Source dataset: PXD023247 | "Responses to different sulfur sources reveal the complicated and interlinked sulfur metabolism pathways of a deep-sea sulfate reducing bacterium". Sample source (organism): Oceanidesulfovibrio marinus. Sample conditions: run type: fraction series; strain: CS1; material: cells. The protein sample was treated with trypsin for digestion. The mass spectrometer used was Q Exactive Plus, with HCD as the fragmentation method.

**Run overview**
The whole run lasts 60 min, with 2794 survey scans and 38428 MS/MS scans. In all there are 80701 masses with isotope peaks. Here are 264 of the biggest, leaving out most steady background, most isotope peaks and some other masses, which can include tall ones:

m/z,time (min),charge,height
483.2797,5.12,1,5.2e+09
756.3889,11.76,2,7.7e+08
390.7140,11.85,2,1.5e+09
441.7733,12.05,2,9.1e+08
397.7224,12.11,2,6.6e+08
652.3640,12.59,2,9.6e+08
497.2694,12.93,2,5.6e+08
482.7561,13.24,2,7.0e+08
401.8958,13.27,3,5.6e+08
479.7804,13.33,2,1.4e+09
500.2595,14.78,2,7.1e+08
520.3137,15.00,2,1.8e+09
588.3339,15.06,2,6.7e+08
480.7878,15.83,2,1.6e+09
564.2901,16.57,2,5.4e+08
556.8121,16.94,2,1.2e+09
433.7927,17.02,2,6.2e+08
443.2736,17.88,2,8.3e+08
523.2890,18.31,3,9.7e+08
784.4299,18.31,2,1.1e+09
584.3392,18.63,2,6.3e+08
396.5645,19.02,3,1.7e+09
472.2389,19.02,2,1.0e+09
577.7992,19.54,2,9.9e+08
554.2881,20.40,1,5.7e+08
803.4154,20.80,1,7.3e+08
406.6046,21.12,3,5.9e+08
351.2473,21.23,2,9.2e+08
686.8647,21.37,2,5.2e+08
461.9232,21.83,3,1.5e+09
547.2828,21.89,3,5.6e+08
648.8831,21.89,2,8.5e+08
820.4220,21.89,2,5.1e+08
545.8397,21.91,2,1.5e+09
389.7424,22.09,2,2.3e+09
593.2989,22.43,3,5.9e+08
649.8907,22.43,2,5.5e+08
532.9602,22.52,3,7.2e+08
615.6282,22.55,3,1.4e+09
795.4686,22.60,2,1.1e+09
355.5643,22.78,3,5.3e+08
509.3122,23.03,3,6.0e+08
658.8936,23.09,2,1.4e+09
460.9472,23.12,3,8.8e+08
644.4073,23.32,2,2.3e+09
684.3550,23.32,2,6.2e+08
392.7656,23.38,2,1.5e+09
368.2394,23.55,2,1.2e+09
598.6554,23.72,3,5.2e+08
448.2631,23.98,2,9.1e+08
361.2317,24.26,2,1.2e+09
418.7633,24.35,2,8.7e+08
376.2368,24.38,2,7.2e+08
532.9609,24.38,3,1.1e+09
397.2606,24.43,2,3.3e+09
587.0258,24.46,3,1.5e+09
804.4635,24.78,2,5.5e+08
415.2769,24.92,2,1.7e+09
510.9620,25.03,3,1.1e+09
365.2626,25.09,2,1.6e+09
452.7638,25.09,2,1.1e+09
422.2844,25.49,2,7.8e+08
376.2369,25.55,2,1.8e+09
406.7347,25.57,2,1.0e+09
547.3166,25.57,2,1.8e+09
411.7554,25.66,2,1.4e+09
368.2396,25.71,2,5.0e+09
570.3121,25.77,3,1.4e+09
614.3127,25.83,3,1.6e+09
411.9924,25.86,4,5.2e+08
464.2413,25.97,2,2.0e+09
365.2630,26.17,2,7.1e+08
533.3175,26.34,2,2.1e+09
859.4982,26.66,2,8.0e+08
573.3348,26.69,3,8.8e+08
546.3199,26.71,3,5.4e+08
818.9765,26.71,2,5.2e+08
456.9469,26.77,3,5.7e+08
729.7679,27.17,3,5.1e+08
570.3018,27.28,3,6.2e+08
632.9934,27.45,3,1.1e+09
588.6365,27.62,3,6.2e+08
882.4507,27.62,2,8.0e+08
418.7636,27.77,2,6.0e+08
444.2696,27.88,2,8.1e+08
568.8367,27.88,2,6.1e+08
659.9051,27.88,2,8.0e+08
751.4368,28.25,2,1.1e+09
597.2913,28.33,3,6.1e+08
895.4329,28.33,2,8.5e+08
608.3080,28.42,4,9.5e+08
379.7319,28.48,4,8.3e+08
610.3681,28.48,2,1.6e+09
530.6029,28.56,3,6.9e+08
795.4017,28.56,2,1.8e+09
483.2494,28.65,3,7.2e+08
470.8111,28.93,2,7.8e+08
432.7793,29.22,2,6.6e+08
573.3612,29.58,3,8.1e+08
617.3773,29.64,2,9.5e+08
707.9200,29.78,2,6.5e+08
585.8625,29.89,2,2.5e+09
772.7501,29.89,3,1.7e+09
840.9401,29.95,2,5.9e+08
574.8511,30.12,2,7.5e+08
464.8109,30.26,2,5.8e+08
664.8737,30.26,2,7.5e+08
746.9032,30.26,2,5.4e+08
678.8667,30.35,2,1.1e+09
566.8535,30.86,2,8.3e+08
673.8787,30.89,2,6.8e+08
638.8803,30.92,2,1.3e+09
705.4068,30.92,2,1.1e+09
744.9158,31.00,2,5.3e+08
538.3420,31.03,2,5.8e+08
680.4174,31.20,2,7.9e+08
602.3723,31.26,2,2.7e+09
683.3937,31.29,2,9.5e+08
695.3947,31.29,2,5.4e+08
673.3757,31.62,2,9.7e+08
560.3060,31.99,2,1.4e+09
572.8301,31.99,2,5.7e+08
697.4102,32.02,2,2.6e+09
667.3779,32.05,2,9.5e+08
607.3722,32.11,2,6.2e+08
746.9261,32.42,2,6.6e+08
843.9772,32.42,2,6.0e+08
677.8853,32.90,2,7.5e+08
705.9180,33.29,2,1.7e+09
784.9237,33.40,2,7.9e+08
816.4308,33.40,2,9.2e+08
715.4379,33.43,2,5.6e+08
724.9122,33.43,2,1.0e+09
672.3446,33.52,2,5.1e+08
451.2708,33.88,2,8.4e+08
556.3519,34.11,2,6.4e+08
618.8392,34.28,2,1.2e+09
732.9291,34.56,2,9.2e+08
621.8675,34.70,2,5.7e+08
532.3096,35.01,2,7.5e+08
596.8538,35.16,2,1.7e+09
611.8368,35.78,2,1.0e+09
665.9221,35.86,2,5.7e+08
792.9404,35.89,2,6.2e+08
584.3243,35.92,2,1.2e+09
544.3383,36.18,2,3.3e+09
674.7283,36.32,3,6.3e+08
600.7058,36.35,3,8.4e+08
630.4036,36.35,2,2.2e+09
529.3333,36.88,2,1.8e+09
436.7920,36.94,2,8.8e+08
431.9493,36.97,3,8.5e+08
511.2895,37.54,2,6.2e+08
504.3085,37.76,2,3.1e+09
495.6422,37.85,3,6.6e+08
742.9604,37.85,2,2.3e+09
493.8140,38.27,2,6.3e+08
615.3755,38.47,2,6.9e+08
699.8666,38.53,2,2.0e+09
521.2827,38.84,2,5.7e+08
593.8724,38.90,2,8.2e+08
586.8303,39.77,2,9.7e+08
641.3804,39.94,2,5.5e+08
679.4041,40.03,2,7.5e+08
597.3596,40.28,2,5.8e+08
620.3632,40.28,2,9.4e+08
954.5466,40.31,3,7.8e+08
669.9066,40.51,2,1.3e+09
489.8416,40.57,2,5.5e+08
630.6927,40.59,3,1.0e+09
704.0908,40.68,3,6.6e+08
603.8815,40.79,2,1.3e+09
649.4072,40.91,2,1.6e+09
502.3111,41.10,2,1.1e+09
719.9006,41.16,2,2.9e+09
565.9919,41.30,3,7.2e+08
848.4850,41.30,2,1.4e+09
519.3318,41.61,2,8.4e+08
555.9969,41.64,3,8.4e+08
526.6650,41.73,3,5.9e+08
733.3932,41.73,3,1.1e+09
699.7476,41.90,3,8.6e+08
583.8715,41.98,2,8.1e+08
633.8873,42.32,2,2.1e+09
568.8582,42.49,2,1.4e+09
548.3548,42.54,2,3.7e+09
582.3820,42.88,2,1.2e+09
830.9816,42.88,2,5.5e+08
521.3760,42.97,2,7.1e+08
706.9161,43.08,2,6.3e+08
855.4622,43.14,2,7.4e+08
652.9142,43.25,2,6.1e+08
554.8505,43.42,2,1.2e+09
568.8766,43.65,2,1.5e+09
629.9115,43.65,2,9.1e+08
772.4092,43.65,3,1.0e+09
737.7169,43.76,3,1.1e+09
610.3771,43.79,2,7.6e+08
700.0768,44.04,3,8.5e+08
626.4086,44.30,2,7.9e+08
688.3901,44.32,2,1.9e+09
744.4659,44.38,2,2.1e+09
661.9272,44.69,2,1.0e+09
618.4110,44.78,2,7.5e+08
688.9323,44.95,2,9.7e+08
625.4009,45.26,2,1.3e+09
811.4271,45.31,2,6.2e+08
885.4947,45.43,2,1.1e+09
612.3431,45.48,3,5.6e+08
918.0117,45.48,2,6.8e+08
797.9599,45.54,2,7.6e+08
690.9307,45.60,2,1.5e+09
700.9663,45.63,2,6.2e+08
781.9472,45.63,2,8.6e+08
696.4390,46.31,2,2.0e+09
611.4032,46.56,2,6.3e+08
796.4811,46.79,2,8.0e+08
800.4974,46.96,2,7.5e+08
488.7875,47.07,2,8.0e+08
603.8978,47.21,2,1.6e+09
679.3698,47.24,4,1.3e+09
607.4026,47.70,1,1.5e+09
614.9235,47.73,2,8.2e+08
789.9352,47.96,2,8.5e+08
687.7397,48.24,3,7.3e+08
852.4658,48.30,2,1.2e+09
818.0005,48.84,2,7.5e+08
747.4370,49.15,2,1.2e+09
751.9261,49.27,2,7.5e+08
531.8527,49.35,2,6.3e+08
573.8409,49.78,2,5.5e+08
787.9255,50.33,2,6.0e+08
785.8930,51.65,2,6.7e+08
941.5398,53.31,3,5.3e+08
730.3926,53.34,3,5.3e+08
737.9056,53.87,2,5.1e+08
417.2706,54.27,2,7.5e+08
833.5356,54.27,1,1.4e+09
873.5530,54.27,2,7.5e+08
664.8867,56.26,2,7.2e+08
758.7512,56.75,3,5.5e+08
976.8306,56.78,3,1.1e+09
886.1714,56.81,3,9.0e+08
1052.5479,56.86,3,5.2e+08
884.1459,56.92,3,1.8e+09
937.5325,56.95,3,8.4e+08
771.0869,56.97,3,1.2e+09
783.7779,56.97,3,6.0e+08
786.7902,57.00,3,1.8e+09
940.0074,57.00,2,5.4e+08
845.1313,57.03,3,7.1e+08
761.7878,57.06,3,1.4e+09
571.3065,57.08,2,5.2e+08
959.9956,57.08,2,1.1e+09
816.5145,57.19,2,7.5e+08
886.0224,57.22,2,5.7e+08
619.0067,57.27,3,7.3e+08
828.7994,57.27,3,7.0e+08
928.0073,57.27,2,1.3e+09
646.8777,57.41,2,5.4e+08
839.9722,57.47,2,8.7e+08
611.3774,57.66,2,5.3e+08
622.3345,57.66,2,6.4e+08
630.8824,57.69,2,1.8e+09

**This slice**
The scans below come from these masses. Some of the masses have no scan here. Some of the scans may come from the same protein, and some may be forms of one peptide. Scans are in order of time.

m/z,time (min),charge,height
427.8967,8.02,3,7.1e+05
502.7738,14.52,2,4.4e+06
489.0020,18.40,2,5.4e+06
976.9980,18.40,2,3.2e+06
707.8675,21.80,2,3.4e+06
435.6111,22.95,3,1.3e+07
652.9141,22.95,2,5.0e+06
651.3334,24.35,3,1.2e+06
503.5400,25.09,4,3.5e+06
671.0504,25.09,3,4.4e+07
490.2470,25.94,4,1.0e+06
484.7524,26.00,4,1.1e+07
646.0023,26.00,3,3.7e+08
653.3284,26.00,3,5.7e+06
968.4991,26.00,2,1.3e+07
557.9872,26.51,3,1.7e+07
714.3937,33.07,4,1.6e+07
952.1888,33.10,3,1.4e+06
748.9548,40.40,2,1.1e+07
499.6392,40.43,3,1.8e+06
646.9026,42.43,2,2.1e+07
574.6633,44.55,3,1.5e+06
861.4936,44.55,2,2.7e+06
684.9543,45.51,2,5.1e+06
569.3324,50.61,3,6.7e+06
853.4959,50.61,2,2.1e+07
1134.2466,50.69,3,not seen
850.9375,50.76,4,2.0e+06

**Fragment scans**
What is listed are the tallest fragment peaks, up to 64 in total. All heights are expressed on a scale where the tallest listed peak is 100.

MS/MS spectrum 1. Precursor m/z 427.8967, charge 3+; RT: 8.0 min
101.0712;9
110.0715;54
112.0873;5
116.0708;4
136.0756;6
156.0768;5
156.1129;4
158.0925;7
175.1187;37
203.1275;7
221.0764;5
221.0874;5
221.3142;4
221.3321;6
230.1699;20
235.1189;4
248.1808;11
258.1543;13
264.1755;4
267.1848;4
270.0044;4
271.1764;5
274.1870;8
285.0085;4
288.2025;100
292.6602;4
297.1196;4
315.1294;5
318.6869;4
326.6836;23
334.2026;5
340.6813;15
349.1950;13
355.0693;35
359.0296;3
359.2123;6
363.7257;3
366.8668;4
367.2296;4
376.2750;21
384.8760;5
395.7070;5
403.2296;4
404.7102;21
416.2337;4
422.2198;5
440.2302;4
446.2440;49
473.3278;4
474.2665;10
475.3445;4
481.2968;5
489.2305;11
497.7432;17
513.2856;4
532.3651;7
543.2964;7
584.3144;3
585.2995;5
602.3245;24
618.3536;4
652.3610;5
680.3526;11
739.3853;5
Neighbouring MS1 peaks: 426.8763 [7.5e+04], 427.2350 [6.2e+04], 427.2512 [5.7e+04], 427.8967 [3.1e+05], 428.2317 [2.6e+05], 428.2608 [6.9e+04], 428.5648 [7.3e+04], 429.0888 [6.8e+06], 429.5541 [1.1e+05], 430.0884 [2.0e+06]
Matched peaks:
y1 +R 175.1187
y2 +I 288.2025
y3 +D 403.2296
y4 +A 474.2665
y5 +Q 602.3245
y6 +H 739.3853
b1 +[TMT6plex]-E 359.2123
b2 +S 446.2440
b3 +P 543.2964
b4 +H 680.3526
b4(2+) 340.6813
b5(2+) +Q 404.7102
b6(2+) +A 440.2302
b7(2+) +D 497.7432
y1-NH3 158.0925
y2-NH3 271.1764
y5-H2O 584.3144
y5-NH3 585.2995
y5-H2O(2+) 292.6602
b5-H2O(2+) 395.7070
b7-NH3(2+) 489.2305
a4 652.3610
parent-NH3(3+) 422.2198
PH internal 235.1189
QAD internal 315.1294
imm Q 101.0712
imm H 110.0715
imm R-NH3 112.0873
cleaved tag 230.1699
Potential peptides:
1. [TMT6plex]-ESPHQADIR: very high

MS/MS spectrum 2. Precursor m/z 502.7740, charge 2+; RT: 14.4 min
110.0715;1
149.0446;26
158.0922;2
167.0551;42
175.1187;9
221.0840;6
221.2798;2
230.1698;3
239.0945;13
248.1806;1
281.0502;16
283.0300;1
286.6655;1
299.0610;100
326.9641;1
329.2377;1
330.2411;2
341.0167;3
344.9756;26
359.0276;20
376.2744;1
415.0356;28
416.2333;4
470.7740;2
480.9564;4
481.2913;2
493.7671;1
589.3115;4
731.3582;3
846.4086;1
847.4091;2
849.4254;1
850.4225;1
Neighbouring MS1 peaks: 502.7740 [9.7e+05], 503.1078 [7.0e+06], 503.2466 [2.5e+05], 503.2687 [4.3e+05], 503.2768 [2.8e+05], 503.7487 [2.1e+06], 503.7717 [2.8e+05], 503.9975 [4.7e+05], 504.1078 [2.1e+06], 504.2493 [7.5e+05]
Matched peaks:
y1 +R 175.1187
y5 589.3115
b2 +[TMT6plex]-AD 416.2333
b5 +SPM 731.3582
y1-NH3 158.0922
parent-H2O(2+) 493.7671
cleaved tag 230.1698
Potential peptides:
1. [TMT6plex]-ADSPMVR: low

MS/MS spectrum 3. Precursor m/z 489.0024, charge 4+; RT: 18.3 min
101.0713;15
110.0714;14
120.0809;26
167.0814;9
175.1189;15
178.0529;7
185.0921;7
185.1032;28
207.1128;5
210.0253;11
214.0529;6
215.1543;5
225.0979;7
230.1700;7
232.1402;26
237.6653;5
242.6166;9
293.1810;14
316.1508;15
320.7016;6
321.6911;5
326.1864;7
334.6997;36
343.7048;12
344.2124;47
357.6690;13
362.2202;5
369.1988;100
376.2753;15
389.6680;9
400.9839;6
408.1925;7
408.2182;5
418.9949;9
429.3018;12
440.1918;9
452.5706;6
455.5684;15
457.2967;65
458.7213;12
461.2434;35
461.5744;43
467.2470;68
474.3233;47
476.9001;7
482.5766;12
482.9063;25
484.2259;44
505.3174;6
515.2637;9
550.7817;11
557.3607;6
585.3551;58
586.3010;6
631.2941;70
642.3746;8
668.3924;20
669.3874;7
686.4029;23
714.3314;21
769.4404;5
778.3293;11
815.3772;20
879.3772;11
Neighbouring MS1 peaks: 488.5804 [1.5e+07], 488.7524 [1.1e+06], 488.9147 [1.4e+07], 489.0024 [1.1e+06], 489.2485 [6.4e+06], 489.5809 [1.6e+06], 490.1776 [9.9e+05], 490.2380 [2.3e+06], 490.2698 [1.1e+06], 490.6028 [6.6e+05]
Matched peaks:
y1 +K[TMT6plex] 376.2753
y2 +E 505.3174
b5(2+) 458.7213
b6(2+) +L 515.2637
b7(2+) +A 550.7817
b8(2+) +A 586.3010
imm Q 101.0713
imm H 110.0714
cleaved tag 230.1700
Potential peptides:
1. [TMT6plex]-EYHEQLAAM[Oxidation]EEK[TMT6plex] as its M+1 isotope: low

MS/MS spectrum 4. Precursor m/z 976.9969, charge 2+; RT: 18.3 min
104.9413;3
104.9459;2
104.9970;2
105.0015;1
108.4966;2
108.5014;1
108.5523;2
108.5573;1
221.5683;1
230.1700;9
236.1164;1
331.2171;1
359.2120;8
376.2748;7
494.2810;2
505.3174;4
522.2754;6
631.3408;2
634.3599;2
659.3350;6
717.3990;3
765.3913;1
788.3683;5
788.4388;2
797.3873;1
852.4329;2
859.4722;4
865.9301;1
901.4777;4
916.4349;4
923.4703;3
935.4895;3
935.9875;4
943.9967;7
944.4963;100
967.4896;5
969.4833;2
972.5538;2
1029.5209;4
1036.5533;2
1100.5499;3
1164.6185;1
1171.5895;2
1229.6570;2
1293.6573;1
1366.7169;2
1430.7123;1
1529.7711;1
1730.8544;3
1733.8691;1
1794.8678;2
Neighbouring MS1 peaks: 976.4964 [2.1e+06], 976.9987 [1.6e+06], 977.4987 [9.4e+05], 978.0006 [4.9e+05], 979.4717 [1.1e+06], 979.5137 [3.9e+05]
Matched peaks:
y1 +K[TMT6plex] 376.2748
y2 +E 505.3174
y3 +E 634.3599
y5 +AM[Oxidation] 852.4329
y6 +A 923.4703
y7 +L 1036.5533
y8 +Q 1164.6185
y9 +E 1293.6573
y10 +H 1430.7123
y11(2+) +Y 797.3873
b1 +[TMT6plex]-E 359.2120
b2 +Y 522.2754
b3 +H 659.3350
b5 +EQ 916.4349
b6 +L 1029.5209
b7 +A 1100.5499
b8 +A 1171.5895
y4-CH4SO 717.3990
y5-CH4SO 788.4388
y6-CH4SO 859.4722
y7-CH4SO 972.5538
y9-CH4SO 1229.6570
y10-CH4SO 1366.7169
y11-CH4SO 1529.7711
y11-CH4SO(2+) 765.3913
a1 331.2171
a2 494.2810
a3 631.3408
parent-CH4SO(2+) 944.4963
parent-H2O(2+) 967.4896
cleaved tag 230.1700
Potential peptides:
1. [TMT6plex]-EYHEQLAAM[Oxidation]EEK[TMT6plex] as its M+1 isotope: very high

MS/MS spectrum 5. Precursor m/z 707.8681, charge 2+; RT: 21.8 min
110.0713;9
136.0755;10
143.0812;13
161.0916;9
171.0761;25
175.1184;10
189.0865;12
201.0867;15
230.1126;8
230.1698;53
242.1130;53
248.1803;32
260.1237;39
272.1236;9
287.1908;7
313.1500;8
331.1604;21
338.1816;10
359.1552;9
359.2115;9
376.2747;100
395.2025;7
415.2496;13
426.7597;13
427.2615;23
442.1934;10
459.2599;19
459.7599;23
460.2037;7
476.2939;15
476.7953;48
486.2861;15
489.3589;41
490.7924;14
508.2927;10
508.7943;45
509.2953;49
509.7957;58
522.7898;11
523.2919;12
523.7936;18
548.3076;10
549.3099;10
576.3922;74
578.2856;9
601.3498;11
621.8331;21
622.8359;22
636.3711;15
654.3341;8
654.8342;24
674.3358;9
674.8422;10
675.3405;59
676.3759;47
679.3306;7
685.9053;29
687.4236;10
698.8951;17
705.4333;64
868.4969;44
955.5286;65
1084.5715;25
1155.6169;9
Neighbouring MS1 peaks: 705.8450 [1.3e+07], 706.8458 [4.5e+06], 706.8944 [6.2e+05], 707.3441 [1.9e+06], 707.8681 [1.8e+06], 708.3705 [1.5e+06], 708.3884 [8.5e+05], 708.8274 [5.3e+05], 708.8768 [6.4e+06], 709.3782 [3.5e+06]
Matched peaks:
y1 +K[TMT6plex] 376.2747
y2 +L 489.3589
y3 +S 576.3922
y4 +E 705.4333
y5 +Y 868.4969
y6 +S 955.5286
y7 +E 1084.5715
y8 +A 1155.6169
b2 +TS 189.0865
b3 +A 260.1237
b4 +A 331.1604
b5 +E 460.2037
y4-H2O 687.4236
b2-H2O 171.0761
b3-H2O 242.1130
b4-H2O 313.1500
b5-H2O 442.1934
a2 161.0916
AA internal 143.0812
AE internal 201.0867
SAA internal 230.1126
AAE internal 272.1236
SAAE internal 359.1552
imm Y 136.0755
cleaved tag 230.1698
Potential peptides:
1. TSAAESYESLK[TMT6plex]: very high

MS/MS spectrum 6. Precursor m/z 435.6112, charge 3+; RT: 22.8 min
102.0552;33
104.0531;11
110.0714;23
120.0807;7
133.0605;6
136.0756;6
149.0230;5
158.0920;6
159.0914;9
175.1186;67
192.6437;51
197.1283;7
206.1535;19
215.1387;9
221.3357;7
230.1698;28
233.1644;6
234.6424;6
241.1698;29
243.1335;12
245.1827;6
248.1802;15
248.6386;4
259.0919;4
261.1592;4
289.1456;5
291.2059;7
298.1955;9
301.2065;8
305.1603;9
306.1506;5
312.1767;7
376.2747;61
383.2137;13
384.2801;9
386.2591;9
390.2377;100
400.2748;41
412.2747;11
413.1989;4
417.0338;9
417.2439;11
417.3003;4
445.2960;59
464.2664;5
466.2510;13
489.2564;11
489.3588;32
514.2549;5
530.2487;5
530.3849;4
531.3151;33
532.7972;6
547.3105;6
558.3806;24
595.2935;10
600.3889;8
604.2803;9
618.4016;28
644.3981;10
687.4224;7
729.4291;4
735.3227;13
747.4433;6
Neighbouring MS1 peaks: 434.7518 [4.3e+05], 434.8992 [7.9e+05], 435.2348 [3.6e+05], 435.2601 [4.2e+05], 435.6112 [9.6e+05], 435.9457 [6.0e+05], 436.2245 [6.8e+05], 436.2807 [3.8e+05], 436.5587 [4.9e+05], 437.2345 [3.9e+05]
Matched peaks:
y1 +K[TMT6plex] 376.2747
y2 +L 489.3588
y2(2+) 245.1827
y3 +E 618.4016
y4 +E 747.4433
b2 +SK[TMT6plex] 445.2960
b3 +L 558.3806
b4 +E 687.4224
y3-H2O 600.3889
y4-H2O 729.4291
a2 417.3003
a3 530.3849
imm E 102.0552
cleaved tag 230.1698
Potential peptides:
1. SK[TMT6plex]LEELK[TMT6plex]: very high

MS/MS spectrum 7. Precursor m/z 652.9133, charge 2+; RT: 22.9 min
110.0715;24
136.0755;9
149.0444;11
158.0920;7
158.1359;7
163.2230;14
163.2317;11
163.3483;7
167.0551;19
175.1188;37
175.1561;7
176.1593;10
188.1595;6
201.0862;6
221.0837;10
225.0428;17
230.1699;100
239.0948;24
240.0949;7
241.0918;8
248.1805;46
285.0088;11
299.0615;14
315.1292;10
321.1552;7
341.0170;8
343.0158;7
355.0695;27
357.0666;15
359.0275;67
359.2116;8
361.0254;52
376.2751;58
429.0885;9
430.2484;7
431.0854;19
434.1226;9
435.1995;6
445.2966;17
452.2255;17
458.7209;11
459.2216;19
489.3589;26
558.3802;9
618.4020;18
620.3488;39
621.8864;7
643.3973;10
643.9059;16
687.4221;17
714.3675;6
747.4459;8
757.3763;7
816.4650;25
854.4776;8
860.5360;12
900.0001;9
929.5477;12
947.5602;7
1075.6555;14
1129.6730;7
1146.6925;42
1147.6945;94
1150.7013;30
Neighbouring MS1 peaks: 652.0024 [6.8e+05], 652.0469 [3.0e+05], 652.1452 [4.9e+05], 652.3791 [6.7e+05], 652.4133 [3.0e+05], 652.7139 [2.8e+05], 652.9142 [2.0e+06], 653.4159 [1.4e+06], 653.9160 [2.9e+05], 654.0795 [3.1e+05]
The same neutral mass as scan 6, at another charge and at about the same time. Shared peaks include scan 6's b2, b3, b4, y1, y2, y3 and y4.
Matched peaks:
y1 +K[TMT6plex] 376.2751
y2 +L 489.3589
y3 +E 618.4020
y4 +E 747.4459
b2 +SK[TMT6plex] 445.2966
b3 +L 558.3802
b4 +E 687.4221
b5 +E 816.4650
b6 +L 929.5477
parent-H2O(2+) 643.9059
cleaved tag 230.1699
Potential peptides:
1. SK[TMT6plex]LEELK[TMT6plex]: very high

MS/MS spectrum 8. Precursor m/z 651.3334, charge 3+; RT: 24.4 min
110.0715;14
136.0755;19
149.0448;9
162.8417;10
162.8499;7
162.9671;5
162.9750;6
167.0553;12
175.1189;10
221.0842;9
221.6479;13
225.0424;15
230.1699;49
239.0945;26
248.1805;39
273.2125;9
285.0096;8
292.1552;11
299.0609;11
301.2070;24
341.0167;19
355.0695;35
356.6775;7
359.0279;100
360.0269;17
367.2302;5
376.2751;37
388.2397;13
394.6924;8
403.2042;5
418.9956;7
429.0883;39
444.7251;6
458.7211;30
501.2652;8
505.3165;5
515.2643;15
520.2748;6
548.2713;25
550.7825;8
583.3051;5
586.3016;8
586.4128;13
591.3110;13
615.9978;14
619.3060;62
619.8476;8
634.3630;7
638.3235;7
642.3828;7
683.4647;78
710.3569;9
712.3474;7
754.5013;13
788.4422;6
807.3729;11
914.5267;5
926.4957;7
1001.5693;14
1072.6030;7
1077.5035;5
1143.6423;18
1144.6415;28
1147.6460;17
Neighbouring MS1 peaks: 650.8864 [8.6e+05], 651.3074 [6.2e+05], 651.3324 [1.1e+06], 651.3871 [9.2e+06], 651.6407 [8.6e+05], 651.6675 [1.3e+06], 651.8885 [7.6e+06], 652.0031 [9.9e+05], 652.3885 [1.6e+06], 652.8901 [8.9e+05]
Matched peaks:
y1 +K[TMT6plex] 376.2751
y2 +E 505.3165
y3 +E 634.3630
b4(2+) 394.6924
b5(2+) +Q 458.7211
b6(2+) +L 515.2643
b7(2+) +A 550.7825
b8(2+) +A 586.3016
y9-H2O(2+) 638.3235
imm H 110.0715
imm Y 136.0755
cleaved tag 230.1699
Potential peptides:
1. [TMT6plex]-EYHEQLAAM[Oxidation]EEK[TMT6plex]: high
Likely interfering peptide: [TMT6plex]-ASC[Carbamidomethyl]APPLK[TMT6plex] [z=2] - b2 388.2397, b3 548.2713, y3 586.4128, b4 619.3060, y4 683.4647, y5 754.5013, b7 926.4957, y7 1001.5693

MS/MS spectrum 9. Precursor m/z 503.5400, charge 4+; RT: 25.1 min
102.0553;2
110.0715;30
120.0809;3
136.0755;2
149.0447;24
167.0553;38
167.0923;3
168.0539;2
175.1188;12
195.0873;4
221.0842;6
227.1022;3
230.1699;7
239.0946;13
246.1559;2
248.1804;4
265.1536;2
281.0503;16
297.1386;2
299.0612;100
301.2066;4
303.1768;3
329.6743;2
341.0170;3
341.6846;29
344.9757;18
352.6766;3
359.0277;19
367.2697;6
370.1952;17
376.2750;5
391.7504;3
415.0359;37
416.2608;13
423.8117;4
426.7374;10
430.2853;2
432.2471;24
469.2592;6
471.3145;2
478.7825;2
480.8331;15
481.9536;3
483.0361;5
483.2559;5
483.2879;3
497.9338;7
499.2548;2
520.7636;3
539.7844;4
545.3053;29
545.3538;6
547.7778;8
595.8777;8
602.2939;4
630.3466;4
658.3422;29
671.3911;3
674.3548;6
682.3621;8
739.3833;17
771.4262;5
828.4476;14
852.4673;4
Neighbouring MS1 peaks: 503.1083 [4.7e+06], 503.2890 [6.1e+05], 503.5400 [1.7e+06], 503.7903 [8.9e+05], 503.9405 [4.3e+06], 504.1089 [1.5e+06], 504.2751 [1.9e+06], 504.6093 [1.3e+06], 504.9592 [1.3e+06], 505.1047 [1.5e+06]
Matched peaks:
y1 +K[TMT6plex] 376.2750
y2(2+) +K[TMT6plex] 367.2697
y3(2+) +L 423.8117
y4(2+) +N 480.8331
y5(2+) +E 545.3538
y6(2+) +T 595.8777
b2 +[TMT6plex]-SI 430.2853
b4 +DE 674.3548
imm E 102.0553
cleaved tag 230.1699
Potential peptides:
1. [TMT6plex]-SIDEM[Oxidation]TENLK[TMT6plex]K[TMT6plex]: high
Likely interfering peptide: [TMT6plex]-AMPELGHEIQR [z=3] - y1 175.1188, y2 303.1768, y3 416.2608, b2 432.2471, y4 545.3053, b4 658.3422, y5 682.3621, y6 739.3833, b5 771.4262, b6 828.4476, y7 852.4673

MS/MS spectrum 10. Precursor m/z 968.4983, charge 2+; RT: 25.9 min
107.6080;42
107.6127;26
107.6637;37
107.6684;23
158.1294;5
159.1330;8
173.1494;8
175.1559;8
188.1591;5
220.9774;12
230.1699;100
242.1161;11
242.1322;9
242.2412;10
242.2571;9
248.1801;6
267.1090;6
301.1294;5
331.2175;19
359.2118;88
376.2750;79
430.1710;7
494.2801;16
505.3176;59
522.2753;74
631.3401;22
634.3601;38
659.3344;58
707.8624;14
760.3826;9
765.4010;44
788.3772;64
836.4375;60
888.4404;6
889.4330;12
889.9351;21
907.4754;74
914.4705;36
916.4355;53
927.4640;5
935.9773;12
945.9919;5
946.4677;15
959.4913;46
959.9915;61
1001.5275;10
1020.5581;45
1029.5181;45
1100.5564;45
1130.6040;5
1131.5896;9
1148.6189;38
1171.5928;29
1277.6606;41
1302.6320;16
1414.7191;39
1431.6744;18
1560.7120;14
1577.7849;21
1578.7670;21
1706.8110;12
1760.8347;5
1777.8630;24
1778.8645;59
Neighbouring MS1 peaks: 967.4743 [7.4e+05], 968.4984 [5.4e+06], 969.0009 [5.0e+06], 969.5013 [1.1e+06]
Against scan 8, the neutral mass is about 16.00 Da lighter. The peaks in common include that scan's y1, y2 and y3.
Matched peaks:
y1 +K[TMT6plex] 376.2750
y2 +E 505.3176
y3 +E 634.3601
y4 +M 765.4010
y5 +A 836.4375
y6 +A 907.4754
y7 +L 1020.5581
y8 +Q 1148.6189
y9 +E 1277.6606
y10 +H 1414.7191
y10(2+) 707.8624
y11 +Y 1577.7849
b1 +[TMT6plex]-E 359.2118
b2 +Y 522.2753
b3 +H 659.3344
b4 +E 788.3772
b5 +Q 916.4355
b6 +L 1029.5181
b7 +A 1100.5564
b8 +A 1171.5928
b9 +M 1302.6320
b10 +E 1431.6744
b11 +E 1560.7120
y8-H2O 1130.6040
y8-NH3 1131.5896
a1 331.2175
a2 494.2801
a3 631.3401
a4 760.3826
a5 888.4404
a6 1001.5275
parent-H2O(2+) 959.4913
parent-NH3(2+) 959.9915
HE internal 267.1090
YH internal 301.1294
YHE internal 430.1710
cleaved tag 230.1699
Potential peptides:
1. [TMT6plex]-EYHEQLAAMEEK[TMT6plex]: very high

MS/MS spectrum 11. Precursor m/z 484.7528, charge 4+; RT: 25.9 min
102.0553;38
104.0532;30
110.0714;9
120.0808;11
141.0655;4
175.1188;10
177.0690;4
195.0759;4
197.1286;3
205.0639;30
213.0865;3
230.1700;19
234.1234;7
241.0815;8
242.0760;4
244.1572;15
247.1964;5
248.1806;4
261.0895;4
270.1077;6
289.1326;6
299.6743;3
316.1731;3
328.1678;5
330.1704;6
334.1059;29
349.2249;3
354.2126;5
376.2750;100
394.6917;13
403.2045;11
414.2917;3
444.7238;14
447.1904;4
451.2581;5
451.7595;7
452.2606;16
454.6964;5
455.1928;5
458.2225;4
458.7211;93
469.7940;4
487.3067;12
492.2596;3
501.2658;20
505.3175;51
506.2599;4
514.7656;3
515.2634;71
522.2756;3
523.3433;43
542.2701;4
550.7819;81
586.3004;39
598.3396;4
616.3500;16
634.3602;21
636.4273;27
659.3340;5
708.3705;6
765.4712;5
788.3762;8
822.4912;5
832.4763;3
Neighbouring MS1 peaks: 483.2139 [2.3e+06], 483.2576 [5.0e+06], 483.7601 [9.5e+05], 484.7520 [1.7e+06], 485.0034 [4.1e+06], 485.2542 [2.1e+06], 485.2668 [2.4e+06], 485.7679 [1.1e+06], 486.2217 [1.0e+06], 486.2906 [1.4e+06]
Same neutral mass as scan 10, at another charge and at about the same time. The peaks in common include scan 10's b2, b3, b4, y1, y2 and y3.
Matched peaks:
y1 +K[TMT6plex] 376.2750
y2 +E 505.3175
y3 +E 634.3602
b2 +[TMT6plex]-EY 522.2756
b3 +H 659.3340
b3(2+) 330.1704
b4 +E 788.3762
b4(2+) 394.6917
b5(2+) +Q 458.7211
b6(2+) +L 515.2634
b7(2+) +A 550.7819
b8(2+) +A 586.3004
y2-H2O 487.3067
y2-H2O(2+) 244.1572
y3-H2O 616.3500
b6-H2O(2+) 506.2599
b7-NH3(2+) 542.2701
ME internal 261.0895
imm E 102.0553
imm M 104.0532
imm H 110.0714
cleaved tag 230.1700
Potential peptides:
1. [TMT6plex]-EYHEQLAAMEEK[TMT6plex]: very high

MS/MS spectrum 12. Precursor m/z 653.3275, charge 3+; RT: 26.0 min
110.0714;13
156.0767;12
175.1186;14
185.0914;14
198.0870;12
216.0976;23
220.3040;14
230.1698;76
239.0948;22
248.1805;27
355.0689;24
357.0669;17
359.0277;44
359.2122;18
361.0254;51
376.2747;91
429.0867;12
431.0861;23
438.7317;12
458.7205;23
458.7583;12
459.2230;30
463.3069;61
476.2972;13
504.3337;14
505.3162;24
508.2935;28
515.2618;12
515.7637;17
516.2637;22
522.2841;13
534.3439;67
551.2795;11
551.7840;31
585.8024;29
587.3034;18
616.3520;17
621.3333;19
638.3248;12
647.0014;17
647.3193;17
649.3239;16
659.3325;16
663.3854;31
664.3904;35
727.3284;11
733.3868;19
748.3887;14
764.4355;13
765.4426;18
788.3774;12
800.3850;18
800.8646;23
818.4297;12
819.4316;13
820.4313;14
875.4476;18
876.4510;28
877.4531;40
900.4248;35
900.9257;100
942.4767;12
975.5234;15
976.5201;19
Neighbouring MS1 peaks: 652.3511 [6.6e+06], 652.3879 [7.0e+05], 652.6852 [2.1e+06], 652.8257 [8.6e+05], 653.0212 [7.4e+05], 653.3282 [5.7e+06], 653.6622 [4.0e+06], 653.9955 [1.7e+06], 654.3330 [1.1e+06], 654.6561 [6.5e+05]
Against scan 11, the neutral mass is about 21.98 Da heavier. Shared peaks include that scan's b3, b4, b5(2+), b6(2+), y1 and y2.
Matched peaks:
y1 +K[TMT6plex] 376.2747
y2 +E 505.3162
y8(2+) 585.8024
y11(2+) +YHE 800.3850
b1 +[TMT6plex]-E 359.2122
b3 +YH 659.3325
b4 +E 788.3774
b5(2+) +Q 458.7205
b6(2+) +L 515.2618
b10(2+) 727.3284
y3-H2O 638.3248
parent-H2O(3+) 647.3193
imm H 110.0714
cleaved tag 230.1698
Potential peptides:
1. [TMT6plex]-EYHEQLAAMEEK[TMT6plex] + a sodium ion in place of a proton (+21.982 Da) (site open): high

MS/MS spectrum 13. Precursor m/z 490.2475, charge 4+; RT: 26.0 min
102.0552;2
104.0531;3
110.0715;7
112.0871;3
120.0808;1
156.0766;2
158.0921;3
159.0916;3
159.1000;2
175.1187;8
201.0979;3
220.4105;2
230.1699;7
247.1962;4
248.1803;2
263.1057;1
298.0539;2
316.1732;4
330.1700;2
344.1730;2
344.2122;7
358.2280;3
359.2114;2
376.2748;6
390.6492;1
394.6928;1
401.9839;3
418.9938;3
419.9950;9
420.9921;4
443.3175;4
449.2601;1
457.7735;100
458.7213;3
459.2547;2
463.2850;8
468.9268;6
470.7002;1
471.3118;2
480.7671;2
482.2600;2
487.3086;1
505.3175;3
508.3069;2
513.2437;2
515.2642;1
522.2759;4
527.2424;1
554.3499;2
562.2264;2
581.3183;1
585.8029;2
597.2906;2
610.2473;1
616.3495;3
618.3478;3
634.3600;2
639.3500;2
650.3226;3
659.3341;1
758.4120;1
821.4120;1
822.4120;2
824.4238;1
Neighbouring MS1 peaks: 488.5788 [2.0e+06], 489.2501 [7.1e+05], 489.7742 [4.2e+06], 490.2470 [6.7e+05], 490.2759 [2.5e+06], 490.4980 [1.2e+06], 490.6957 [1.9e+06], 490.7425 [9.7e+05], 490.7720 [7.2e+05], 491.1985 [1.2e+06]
The same neutral mass and time as scan 12, whose b3, b5(2+), b6(2+), y2 and y8(2+) are here too. So this is probably the same peptide, although on its own this scan gives no match.
Matched peaks: none made
Potential peptides: no confident match

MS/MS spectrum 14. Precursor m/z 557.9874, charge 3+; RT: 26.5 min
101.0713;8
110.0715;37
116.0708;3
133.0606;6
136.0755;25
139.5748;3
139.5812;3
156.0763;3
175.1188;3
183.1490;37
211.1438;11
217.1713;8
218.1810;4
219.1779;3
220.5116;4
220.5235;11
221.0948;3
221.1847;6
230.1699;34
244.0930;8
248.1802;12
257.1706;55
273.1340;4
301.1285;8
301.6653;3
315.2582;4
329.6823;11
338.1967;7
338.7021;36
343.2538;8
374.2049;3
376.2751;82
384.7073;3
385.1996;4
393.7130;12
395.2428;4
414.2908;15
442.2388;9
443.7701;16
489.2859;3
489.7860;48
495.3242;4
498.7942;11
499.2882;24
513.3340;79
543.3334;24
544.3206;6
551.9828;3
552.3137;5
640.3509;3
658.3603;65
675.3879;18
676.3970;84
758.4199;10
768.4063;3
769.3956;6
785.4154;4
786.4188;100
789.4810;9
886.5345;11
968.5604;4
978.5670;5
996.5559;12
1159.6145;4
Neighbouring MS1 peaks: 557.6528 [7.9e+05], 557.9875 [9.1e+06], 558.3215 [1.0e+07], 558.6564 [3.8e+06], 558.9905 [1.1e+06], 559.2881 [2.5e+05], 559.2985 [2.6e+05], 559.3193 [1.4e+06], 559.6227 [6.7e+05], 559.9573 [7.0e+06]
Matched peaks:
y1 +K[TMT6plex] 376.2751
y2 +H 513.3340
y2(2+) 257.1706
y3 +Y 676.3970
y3(2+) 338.7021
y4 +I 789.4810
y4(2+) 395.2428
y5 +P 886.5345
y5(2+) 443.7701
b1 +[TMT6plex]-L 343.2538
b2 +A 414.2908
b3 +E 543.3334
b4 +D 658.3603
b5 +Q 786.4188
b7 +PI 996.5559
b8 +Y 1159.6145
y2-H2O 495.3242
y6-NH3(2+) 499.2882
b4-H2O 640.3509
b5-H2O 768.4063
b5-NH3 769.3956
a1 315.2582
a5 758.4199
a7 968.5604
parent-H2O(3+) 551.9828
parent-NH3(3+) 552.3137
PI-CO internal 183.1490
PI internal 211.1438
DQ internal 244.0930
YH-CO internal 273.1340
YH internal 301.1285
PIY internal 374.2049
imm Q 101.0713
imm H 110.0715
imm Y 136.0755
cleaved tag 230.1699
Potential peptides:
1. [TMT6plex]-LAEDQPIYHK[TMT6plex]: very high

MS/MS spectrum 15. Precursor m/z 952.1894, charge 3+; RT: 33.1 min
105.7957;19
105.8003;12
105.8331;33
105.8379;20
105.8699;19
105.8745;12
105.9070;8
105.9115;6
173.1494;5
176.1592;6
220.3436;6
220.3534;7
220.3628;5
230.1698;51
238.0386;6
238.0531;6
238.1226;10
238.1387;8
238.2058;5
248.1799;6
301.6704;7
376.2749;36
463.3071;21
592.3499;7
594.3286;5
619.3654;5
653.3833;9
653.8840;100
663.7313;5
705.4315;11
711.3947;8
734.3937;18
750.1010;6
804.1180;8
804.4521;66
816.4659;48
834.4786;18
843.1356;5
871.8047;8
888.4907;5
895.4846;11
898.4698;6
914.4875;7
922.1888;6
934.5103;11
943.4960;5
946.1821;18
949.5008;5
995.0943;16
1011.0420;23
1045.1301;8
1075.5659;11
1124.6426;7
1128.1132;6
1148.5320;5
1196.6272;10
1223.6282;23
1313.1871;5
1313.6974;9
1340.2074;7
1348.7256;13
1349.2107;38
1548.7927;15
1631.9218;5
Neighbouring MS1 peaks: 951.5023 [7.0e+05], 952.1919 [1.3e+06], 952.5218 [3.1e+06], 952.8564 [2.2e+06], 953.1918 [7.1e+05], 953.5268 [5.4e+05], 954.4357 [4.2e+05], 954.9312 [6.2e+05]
Matched peaks:
y1 +K[TMT6plex] 376.2749
y2 +S 463.3071
y3 +E 592.3499
y4 +L 705.4315
y5 +E 834.4786
y6 +D 949.5008
y7(2+) +K[TMT6plex] 653.8840
y8(2+) +D 711.3947
y10 +PI 1631.9218
y10(2+) 816.4659
y11(2+) +K[TMT6plex] 995.0943
y13(2+) +C[Carbamidomethyl]V 1124.6426
y16(3+) +SDY 871.8047
y17(3+) +A 895.4846
y18(3+) +G 914.4875
b9 1223.6282
b12 +PID 1548.7927
b14(2+) +K[TMT6plex]D 1011.0420
b15(2+) +E 1075.5659
b17(2+) +LE 1196.6272
parent-H2O(3+) 946.1821
cleaved tag 230.1698
Potential peptides:
1. LGASDYC[Carbamidomethyl]VK[TMT6plex]PIDK[TMT6plex]DELESK[TMT6plex]: very high

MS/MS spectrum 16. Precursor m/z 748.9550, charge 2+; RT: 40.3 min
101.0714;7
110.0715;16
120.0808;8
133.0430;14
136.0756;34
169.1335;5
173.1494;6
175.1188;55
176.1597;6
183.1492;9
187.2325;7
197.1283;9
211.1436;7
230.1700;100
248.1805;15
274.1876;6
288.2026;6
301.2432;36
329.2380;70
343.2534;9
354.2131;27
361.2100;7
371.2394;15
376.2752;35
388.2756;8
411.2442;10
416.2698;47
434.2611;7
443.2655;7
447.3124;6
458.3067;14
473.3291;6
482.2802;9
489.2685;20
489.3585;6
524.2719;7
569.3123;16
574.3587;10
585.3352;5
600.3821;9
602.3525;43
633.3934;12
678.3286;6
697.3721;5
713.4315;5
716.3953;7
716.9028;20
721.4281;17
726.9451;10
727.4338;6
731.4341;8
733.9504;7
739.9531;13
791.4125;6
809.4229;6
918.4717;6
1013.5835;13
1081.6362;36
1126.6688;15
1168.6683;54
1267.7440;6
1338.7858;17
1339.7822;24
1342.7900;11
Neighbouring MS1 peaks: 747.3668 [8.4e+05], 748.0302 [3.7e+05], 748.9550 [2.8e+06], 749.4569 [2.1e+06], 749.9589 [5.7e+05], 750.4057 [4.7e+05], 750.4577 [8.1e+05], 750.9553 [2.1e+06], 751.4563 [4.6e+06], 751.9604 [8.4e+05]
Matched peaks:
y1 +R 175.1188
y2 +V 274.1876
y3 +P 371.2394
y6 +TQI 713.4315
y10 1081.6362
y11 +S 1168.6683
b1 +[TMT6plex]-V 329.2380
b2 +S 416.2698
b8 1013.5835
b9 +I 1126.6688
y3-NH3 354.2131
a1 301.2432
a2 388.2756
parent-H2O(2+) 739.9531
imm Q 101.0714
cleaved tag 230.1700
Potential peptides:
1. [TMT6plex]-VSPASLTQIPVR: very high

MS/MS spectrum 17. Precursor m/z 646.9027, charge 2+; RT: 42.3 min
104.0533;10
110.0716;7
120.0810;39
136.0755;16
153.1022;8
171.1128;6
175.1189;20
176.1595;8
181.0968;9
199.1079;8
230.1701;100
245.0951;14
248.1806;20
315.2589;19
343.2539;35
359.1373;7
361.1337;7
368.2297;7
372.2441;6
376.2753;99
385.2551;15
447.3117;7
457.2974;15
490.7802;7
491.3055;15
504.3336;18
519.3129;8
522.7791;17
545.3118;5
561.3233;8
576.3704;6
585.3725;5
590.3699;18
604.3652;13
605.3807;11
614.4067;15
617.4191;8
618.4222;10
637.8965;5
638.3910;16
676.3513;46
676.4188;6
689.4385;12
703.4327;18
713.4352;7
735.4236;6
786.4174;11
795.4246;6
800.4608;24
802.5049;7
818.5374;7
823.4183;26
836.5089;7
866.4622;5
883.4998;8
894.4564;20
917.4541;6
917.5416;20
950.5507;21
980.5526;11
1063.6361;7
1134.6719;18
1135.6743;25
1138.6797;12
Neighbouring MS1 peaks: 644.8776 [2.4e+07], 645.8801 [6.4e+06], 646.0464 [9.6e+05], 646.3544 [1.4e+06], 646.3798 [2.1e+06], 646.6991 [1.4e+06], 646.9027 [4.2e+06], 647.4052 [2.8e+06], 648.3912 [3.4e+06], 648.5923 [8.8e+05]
Matched peaks:
y1 +K[TMT6plex] 376.2753
y2 +D 491.3055
y3 +V 590.3699
y4 +V 689.4385
y5 +F 836.5089
y6 +N 950.5507
b1 +[TMT6plex]-I 343.2539
b2 +N 457.2974
b3 +F 604.3652
b4 +V 703.4327
b5 +V 802.5049
a1 315.2589
a3 576.3704
parent-H2O(2+) 637.8965
parent-NH3(2+) 638.3910
imm F 120.0810
cleaved tag 230.1701
Potential peptides:
1. [TMT6plex]-INFVVDK[TMT6plex]: very high

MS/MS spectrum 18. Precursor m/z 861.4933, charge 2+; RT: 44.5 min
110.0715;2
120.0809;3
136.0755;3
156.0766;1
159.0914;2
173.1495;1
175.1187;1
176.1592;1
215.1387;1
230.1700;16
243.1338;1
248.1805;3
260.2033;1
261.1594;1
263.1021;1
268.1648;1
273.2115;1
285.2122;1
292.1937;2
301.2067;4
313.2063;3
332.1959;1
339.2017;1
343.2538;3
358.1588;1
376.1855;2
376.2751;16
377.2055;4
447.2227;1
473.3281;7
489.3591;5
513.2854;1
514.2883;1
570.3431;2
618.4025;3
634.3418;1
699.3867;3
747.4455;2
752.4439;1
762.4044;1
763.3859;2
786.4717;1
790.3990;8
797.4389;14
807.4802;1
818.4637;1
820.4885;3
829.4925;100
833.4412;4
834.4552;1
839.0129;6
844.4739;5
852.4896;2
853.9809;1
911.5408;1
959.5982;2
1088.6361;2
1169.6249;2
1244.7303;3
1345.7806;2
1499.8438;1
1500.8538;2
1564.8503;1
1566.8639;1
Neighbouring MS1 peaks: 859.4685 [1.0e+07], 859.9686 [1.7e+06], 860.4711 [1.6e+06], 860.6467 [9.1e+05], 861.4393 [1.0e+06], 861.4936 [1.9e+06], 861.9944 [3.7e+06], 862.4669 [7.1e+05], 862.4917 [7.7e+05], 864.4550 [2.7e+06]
Matched peaks:
y1 +K[TMT6plex] 376.2751
y2 +I 489.3591
y3 +E 618.4025
y4 +E 747.4455
y6 +VL 959.5982
y7 +E 1088.6361
y9 +GV 1244.7303
y10 +T 1345.7806
b1 +[TMT6plex]-M[Oxidation] 377.2055
b4 +TGV 634.3418
b5 +E 763.3859
b4-CH4SO 570.3431
b5-CH4SO 699.3867
b7-CH4SO 911.5408
b9-CH4SO 1169.6249
parent-CH4SO(2+) 829.4925
parent-H2O(2+) 852.4896
cleaved tag 230.1700
Potential peptides:
1. [TMT6plex]-M[Oxidation]TGVEVLEEIK[TMT6plex]: very high

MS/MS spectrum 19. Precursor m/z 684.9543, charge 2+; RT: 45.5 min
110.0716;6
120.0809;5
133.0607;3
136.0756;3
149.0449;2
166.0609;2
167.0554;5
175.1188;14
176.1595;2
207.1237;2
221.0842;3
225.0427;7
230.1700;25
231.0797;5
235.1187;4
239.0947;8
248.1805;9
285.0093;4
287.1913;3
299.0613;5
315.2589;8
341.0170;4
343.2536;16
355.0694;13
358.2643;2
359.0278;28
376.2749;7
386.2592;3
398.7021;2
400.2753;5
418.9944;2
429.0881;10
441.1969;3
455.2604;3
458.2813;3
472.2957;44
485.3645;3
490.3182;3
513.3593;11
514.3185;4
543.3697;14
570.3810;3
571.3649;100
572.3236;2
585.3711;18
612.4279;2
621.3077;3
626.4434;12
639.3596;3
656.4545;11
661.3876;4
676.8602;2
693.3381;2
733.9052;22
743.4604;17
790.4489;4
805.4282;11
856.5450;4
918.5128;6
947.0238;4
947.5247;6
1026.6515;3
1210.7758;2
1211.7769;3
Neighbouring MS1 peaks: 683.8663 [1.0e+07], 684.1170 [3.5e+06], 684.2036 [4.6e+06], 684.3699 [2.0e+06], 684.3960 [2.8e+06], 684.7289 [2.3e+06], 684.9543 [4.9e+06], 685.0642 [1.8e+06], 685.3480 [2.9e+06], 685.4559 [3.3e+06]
Matched peaks:
y1 +K[TMT6plex] 376.2749
y2 +N 490.3182
y5 +PGV 743.4604
y6 +L 856.5450
y8 +GI 1026.6515
b1 +[TMT6plex]-L 343.2536
b2 +G 400.2753
b3 +I 513.3593
b4 +L 626.4434
y1-H2O 358.2643
a1 315.2589
a3 485.3645
cleaved tag 230.1700
Potential peptides:
1. [TMT6plex]-LGILPGVNK[TMT6plex]: very high

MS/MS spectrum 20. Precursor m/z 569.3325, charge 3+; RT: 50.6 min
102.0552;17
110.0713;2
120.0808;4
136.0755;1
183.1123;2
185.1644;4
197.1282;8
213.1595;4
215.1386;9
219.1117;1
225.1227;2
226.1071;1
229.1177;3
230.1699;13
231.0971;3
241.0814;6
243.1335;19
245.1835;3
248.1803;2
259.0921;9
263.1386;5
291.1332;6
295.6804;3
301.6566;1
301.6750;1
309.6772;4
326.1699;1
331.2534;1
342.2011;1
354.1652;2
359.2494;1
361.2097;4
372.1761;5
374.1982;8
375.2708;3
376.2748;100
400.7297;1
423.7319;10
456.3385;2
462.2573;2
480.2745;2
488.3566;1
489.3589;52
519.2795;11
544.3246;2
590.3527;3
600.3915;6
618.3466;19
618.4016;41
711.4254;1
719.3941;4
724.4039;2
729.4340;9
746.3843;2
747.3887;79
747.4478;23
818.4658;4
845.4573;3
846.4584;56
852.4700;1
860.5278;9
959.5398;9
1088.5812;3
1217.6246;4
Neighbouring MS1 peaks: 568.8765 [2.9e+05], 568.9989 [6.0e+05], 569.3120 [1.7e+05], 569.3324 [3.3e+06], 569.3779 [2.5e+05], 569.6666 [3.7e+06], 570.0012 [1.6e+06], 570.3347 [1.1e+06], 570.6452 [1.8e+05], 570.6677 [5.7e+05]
Against scan 18, the neutral mass is about 16.00 Da lighter. Shared peaks include that scan's y1, y2, y3 and y4. Moved by the same mass: scan 18's b1 to 361.2097, b4 to 618.3466, b5 to 747.3887.
Matched peaks:
y1 +K[TMT6plex] 376.2748
y2 +I 489.3589
y2(2+) 245.1835
y3 +E 618.4016
y4 +E 747.4478
y5 +L 860.5278
b1 +[TMT6plex]-M 361.2097
b2 +T 462.2573
b3 +G 519.2795
b4 +V 618.3466
b5 +E 747.3887
b6 +V 846.4584
b7 +L 959.5398
b8 +E 1088.5812
b9 +E 1217.6246
y1-NH3 359.2494
y3-H2O 600.3915
y4-H2O 729.4340
a4 590.3527
a5 719.3941
a6 818.4658
VL-CO internal 185.1644
VL internal 213.1595
LE-CO internal 215.1386
LE-H2O internal 225.1227
VE internal 229.1177
EE-CO internal 231.0971
EE-H2O internal 241.0814
LE internal 243.1335
EE internal 259.0921
EVL internal 342.2011
LEE-H2O internal 354.1652
LEE internal 372.1761
imm E 102.0552
cleaved tag 230.1699
Potential peptides:
1. [TMT6plex]-MTGVEVLEEIK[TMT6plex]: very high

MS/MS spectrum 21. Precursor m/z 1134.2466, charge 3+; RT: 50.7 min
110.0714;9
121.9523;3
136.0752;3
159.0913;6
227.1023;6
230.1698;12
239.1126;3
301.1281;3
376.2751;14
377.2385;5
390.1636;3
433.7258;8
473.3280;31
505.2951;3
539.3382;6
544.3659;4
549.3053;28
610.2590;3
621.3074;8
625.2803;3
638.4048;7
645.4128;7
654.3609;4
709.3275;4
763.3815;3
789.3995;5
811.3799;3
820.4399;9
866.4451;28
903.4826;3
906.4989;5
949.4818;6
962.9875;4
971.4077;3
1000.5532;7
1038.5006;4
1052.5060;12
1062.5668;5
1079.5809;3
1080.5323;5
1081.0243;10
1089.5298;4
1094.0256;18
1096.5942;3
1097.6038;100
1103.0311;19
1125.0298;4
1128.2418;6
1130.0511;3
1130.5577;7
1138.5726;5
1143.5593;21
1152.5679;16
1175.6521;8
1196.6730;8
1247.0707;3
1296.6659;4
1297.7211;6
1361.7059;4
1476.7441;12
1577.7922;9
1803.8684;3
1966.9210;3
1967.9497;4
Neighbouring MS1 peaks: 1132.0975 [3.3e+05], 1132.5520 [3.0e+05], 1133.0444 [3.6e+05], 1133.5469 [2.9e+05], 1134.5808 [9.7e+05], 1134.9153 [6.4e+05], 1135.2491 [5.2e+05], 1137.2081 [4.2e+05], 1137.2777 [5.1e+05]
Matched peaks:
y1 +K[TMT6plex] 376.2751
y2 +P 473.3280
y3 +A 544.3659
y4 +T 645.4128
y7 +PEE 1000.5532
y8 +P 1097.6038
y8(2+) 549.3053
y9 +V 1196.6730
y10 +T 1297.7211
y15(2+) 962.9875
b1 +[TMT6plex]-F 377.2385
b2 +Q 505.2951
b5 +SLD 820.4399
b6 +E 949.4818
b7 +L 1062.5668
b8 +L 1175.6521
b10 +GE 1361.7059
b11 +D 1476.7441
b12 +T 1577.7922
b14 +PE 1803.8684
b16(2+) +YH 1052.5060
b17(2+) +T 1103.0311
b18(2+) +V 1152.5679
b17-H2O(2+) 1094.0256
b18-H2O(2+) 1143.5593
parent-H2O(3+) 1128.2418
PE internal 227.1023
HT internal 239.1126
YH internal 301.1281
PEY internal 390.1636
PPEETA internal 625.2803
imm H 110.0714
imm Y 136.0752
cleaved tag 230.1698
Potential peptides:
1. [TMT6plex]-FQSLDELLGEDTPEYHTVPPEETAPK[TMT6plex]: very high

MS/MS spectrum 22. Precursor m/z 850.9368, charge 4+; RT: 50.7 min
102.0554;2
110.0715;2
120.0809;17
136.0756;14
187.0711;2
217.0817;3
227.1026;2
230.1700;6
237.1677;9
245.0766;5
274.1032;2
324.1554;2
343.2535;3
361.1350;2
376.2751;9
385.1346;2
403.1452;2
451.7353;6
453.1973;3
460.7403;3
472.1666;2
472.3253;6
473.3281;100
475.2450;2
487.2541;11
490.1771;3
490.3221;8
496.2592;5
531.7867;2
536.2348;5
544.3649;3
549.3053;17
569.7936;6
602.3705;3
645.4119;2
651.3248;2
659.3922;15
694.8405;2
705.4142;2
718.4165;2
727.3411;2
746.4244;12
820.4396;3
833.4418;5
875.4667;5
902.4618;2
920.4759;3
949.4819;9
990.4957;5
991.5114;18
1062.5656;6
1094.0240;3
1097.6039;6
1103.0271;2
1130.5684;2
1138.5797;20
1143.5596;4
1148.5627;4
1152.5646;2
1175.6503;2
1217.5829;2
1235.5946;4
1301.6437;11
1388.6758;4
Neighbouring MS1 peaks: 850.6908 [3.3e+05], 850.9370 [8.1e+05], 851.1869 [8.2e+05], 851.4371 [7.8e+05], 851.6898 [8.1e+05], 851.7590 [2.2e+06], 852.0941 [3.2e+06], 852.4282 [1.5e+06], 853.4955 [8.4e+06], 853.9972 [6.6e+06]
Same neutral mass as scan 21, in a different charge state and at about the same time. Recurring here: scan 21's b17(2+), b18(2+), y1, y2, y3, y4, y8 and y8(2+).
Matched peaks:
y1 +K[TMT6plex] 376.2751
y2 +P 473.3281
y2(2+) 237.1677
y3 +A 544.3649
y4 +T 645.4119
y8 1097.6039
y8(2+) 549.3053
b4 705.4142
b5 +D 820.4396
b6 +E 949.4819
b7 +L 1062.5656
b8 +L 1175.6503
b17(2+) 1103.0271
b18(2+) +V 1152.5646
b17-H2O(2+) 1094.0240
b18-H2O(2+) 1143.5596
GE internal 187.0711
DT internal 217.0817
PE internal 227.1026
DE internal 245.0766
PPE internal 324.1554
GEDT internal 403.1452
PPEE internal 453.1973
PEYHTV internal 727.3411
imm E 102.0554
imm H 110.0715
imm F 120.0809
imm Y 136.0756
cleaved tag 230.1700
Potential peptides:
1. [TMT6plex]-FQSLDELLGEDTPEYHTVPPEETAPK[TMT6plex]: high

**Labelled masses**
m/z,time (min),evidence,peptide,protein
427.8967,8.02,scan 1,[TMT6plex]-ESPHQADIR,Efflux RND transporter permease subunit (A0ABX6NHL8)
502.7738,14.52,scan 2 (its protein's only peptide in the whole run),[TMT6plex]-ADSPMVR (only a guess),"LuxR family transcriptional regulator (A0ABX6NG10), if the peptide is right (rests on one peptide)"
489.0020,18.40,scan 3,[TMT6plex]-EYHEQLAAM[Oxidation]EEK[TMT6plex] as its M+1 isotope (uncertain),"Uncharacterized protein (A0ABX6NEM5), if the peptide is right"
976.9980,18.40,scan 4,[TMT6plex]-EYHEQLAAM[Oxidation]EEK[TMT6plex] as its M+1 isotope,Uncharacterized protein (A0ABX6NEM5)
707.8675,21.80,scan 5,TSAAESYESLK[TMT6plex],Uncharacterized protein (A0ABX6NEM5)
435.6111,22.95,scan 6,SK[TMT6plex]LEELK[TMT6plex],Uncharacterized protein (A0ABX6NEM5)
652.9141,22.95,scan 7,SK[TMT6plex]LEELK[TMT6plex],Uncharacterized protein (A0ABX6NEM5)
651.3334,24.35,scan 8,[TMT6plex]-EYHEQLAAM[Oxidation]EEK[TMT6plex],Uncharacterized protein (A0ABX6NEM5)
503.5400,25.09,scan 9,[TMT6plex]-SIDEM[Oxidation]TENLK[TMT6plex]K[TMT6plex],Uncharacterized protein (A0ABX6NEM5)
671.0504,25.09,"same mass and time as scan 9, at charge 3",[TMT6plex]-SIDEM[Oxidation]TENLK[TMT6plex]K[TMT6plex],Uncharacterized protein (A0ABX6NEM5)
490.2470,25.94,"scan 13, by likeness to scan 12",[TMT6plex]-EYHEQLAAMEEK[TMT6plex] + a sodium ion in place of a proton (+21.982 Da) (site open),Uncharacterized protein (A0ABX6NEM5)
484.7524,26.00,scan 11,[TMT6plex]-EYHEQLAAMEEK[TMT6plex],Uncharacterized protein (A0ABX6NEM5)
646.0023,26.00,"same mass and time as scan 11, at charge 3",[TMT6plex]-EYHEQLAAMEEK[TMT6plex],Uncharacterized protein (A0ABX6NEM5)
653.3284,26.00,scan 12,"[TMT6plex]-EYHEQLAAMEEK[TMT6plex] and a sodium ion in place of a proton (+21.982 Da), position not fixed by the fragments",Uncharacterized protein (A0ABX6NEM5)
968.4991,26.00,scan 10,[TMT6plex]-EYHEQLAAMEEK[TMT6plex],Uncharacterized protein (A0ABX6NEM5)
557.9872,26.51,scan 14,[TMT6plex]-LAEDQPIYHK[TMT6plex],Efflux RND transporter permease subunit (A0ABX6NHL8)
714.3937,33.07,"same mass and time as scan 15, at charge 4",LGASDYC[Carbamidomethyl]VK[TMT6plex]PIDK[TMT6plex]DELESK[TMT6plex],Response regulator (A0A6P1Z9X3)
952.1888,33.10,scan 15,LGASDYC[Carbamidomethyl]VK[TMT6plex]PIDK[TMT6plex]DELESK[TMT6plex],Response regulator (A0A6P1Z9X3)
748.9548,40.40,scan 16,[TMT6plex]-VSPASLTQIPVR,Efflux RND transporter permease subunit (A0ABX6NHL8)
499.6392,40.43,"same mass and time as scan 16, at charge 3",[TMT6plex]-VSPASLTQIPVR,Efflux RND transporter permease subunit (A0ABX6NHL8)
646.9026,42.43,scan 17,[TMT6plex]-INFVVDK[TMT6plex],Efflux RND transporter permease subunit (A0ABX6NHL8)
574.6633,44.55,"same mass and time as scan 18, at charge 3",[TMT6plex]-M[Oxidation]TGVEVLEEIK[TMT6plex],Response regulator (A0A6P1Z9X3)
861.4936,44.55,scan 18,[TMT6plex]-M[Oxidation]TGVEVLEEIK[TMT6plex],Response regulator (A0A6P1Z9X3)
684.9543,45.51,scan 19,[TMT6plex]-LGILPGVNK[TMT6plex],Efflux RND transporter permease subunit (A0ABX6NHL8)
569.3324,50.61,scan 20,[TMT6plex]-MTGVEVLEEIK[TMT6plex],Response regulator (A0A6P1Z9X3)
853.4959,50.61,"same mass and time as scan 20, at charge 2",[TMT6plex]-MTGVEVLEEIK[TMT6plex],Response regulator (A0A6P1Z9X3)
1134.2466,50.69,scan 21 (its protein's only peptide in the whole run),[TMT6plex]-FQSLDELLGEDTPEYHTVPPEETAPK[TMT6plex],Uncharacterized protein (A0ABX6NMV0) (rests on one peptide)
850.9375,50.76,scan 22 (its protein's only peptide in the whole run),[TMT6plex]-FQSLDELLGEDTPEYHTVPPEETAPK[TMT6plex],Uncharacterized protein (A0ABX6NMV0) (rests on one peptide)

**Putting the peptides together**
- Scans 1, 14, 16, 17 and 19: 5 peptides of Efflux RND transporter permease subunit (E8L03_12225, A0ABX6NHL8). These scans cover residues 295-303, 664-672, 768-774, 824-835 and 853-862 of its 1090 residues.
- Scans 4, 5, 6, 7, 8, 9, 10, 11 and 12: 4 peptides of Uncharacterized protein (E8L03_09015, A0ABX6NEM5). These scans cover residues 54-65, 100-117 and 130-140 of its 145 residues. Scan 3 may belong here too.
- Scans 15, 18 and 20: 2 peptides of Response regulator (DQK91_21260, A0A6P1Z9X3). These scans cover residues 58-68 and 94-112 of its 119 residues.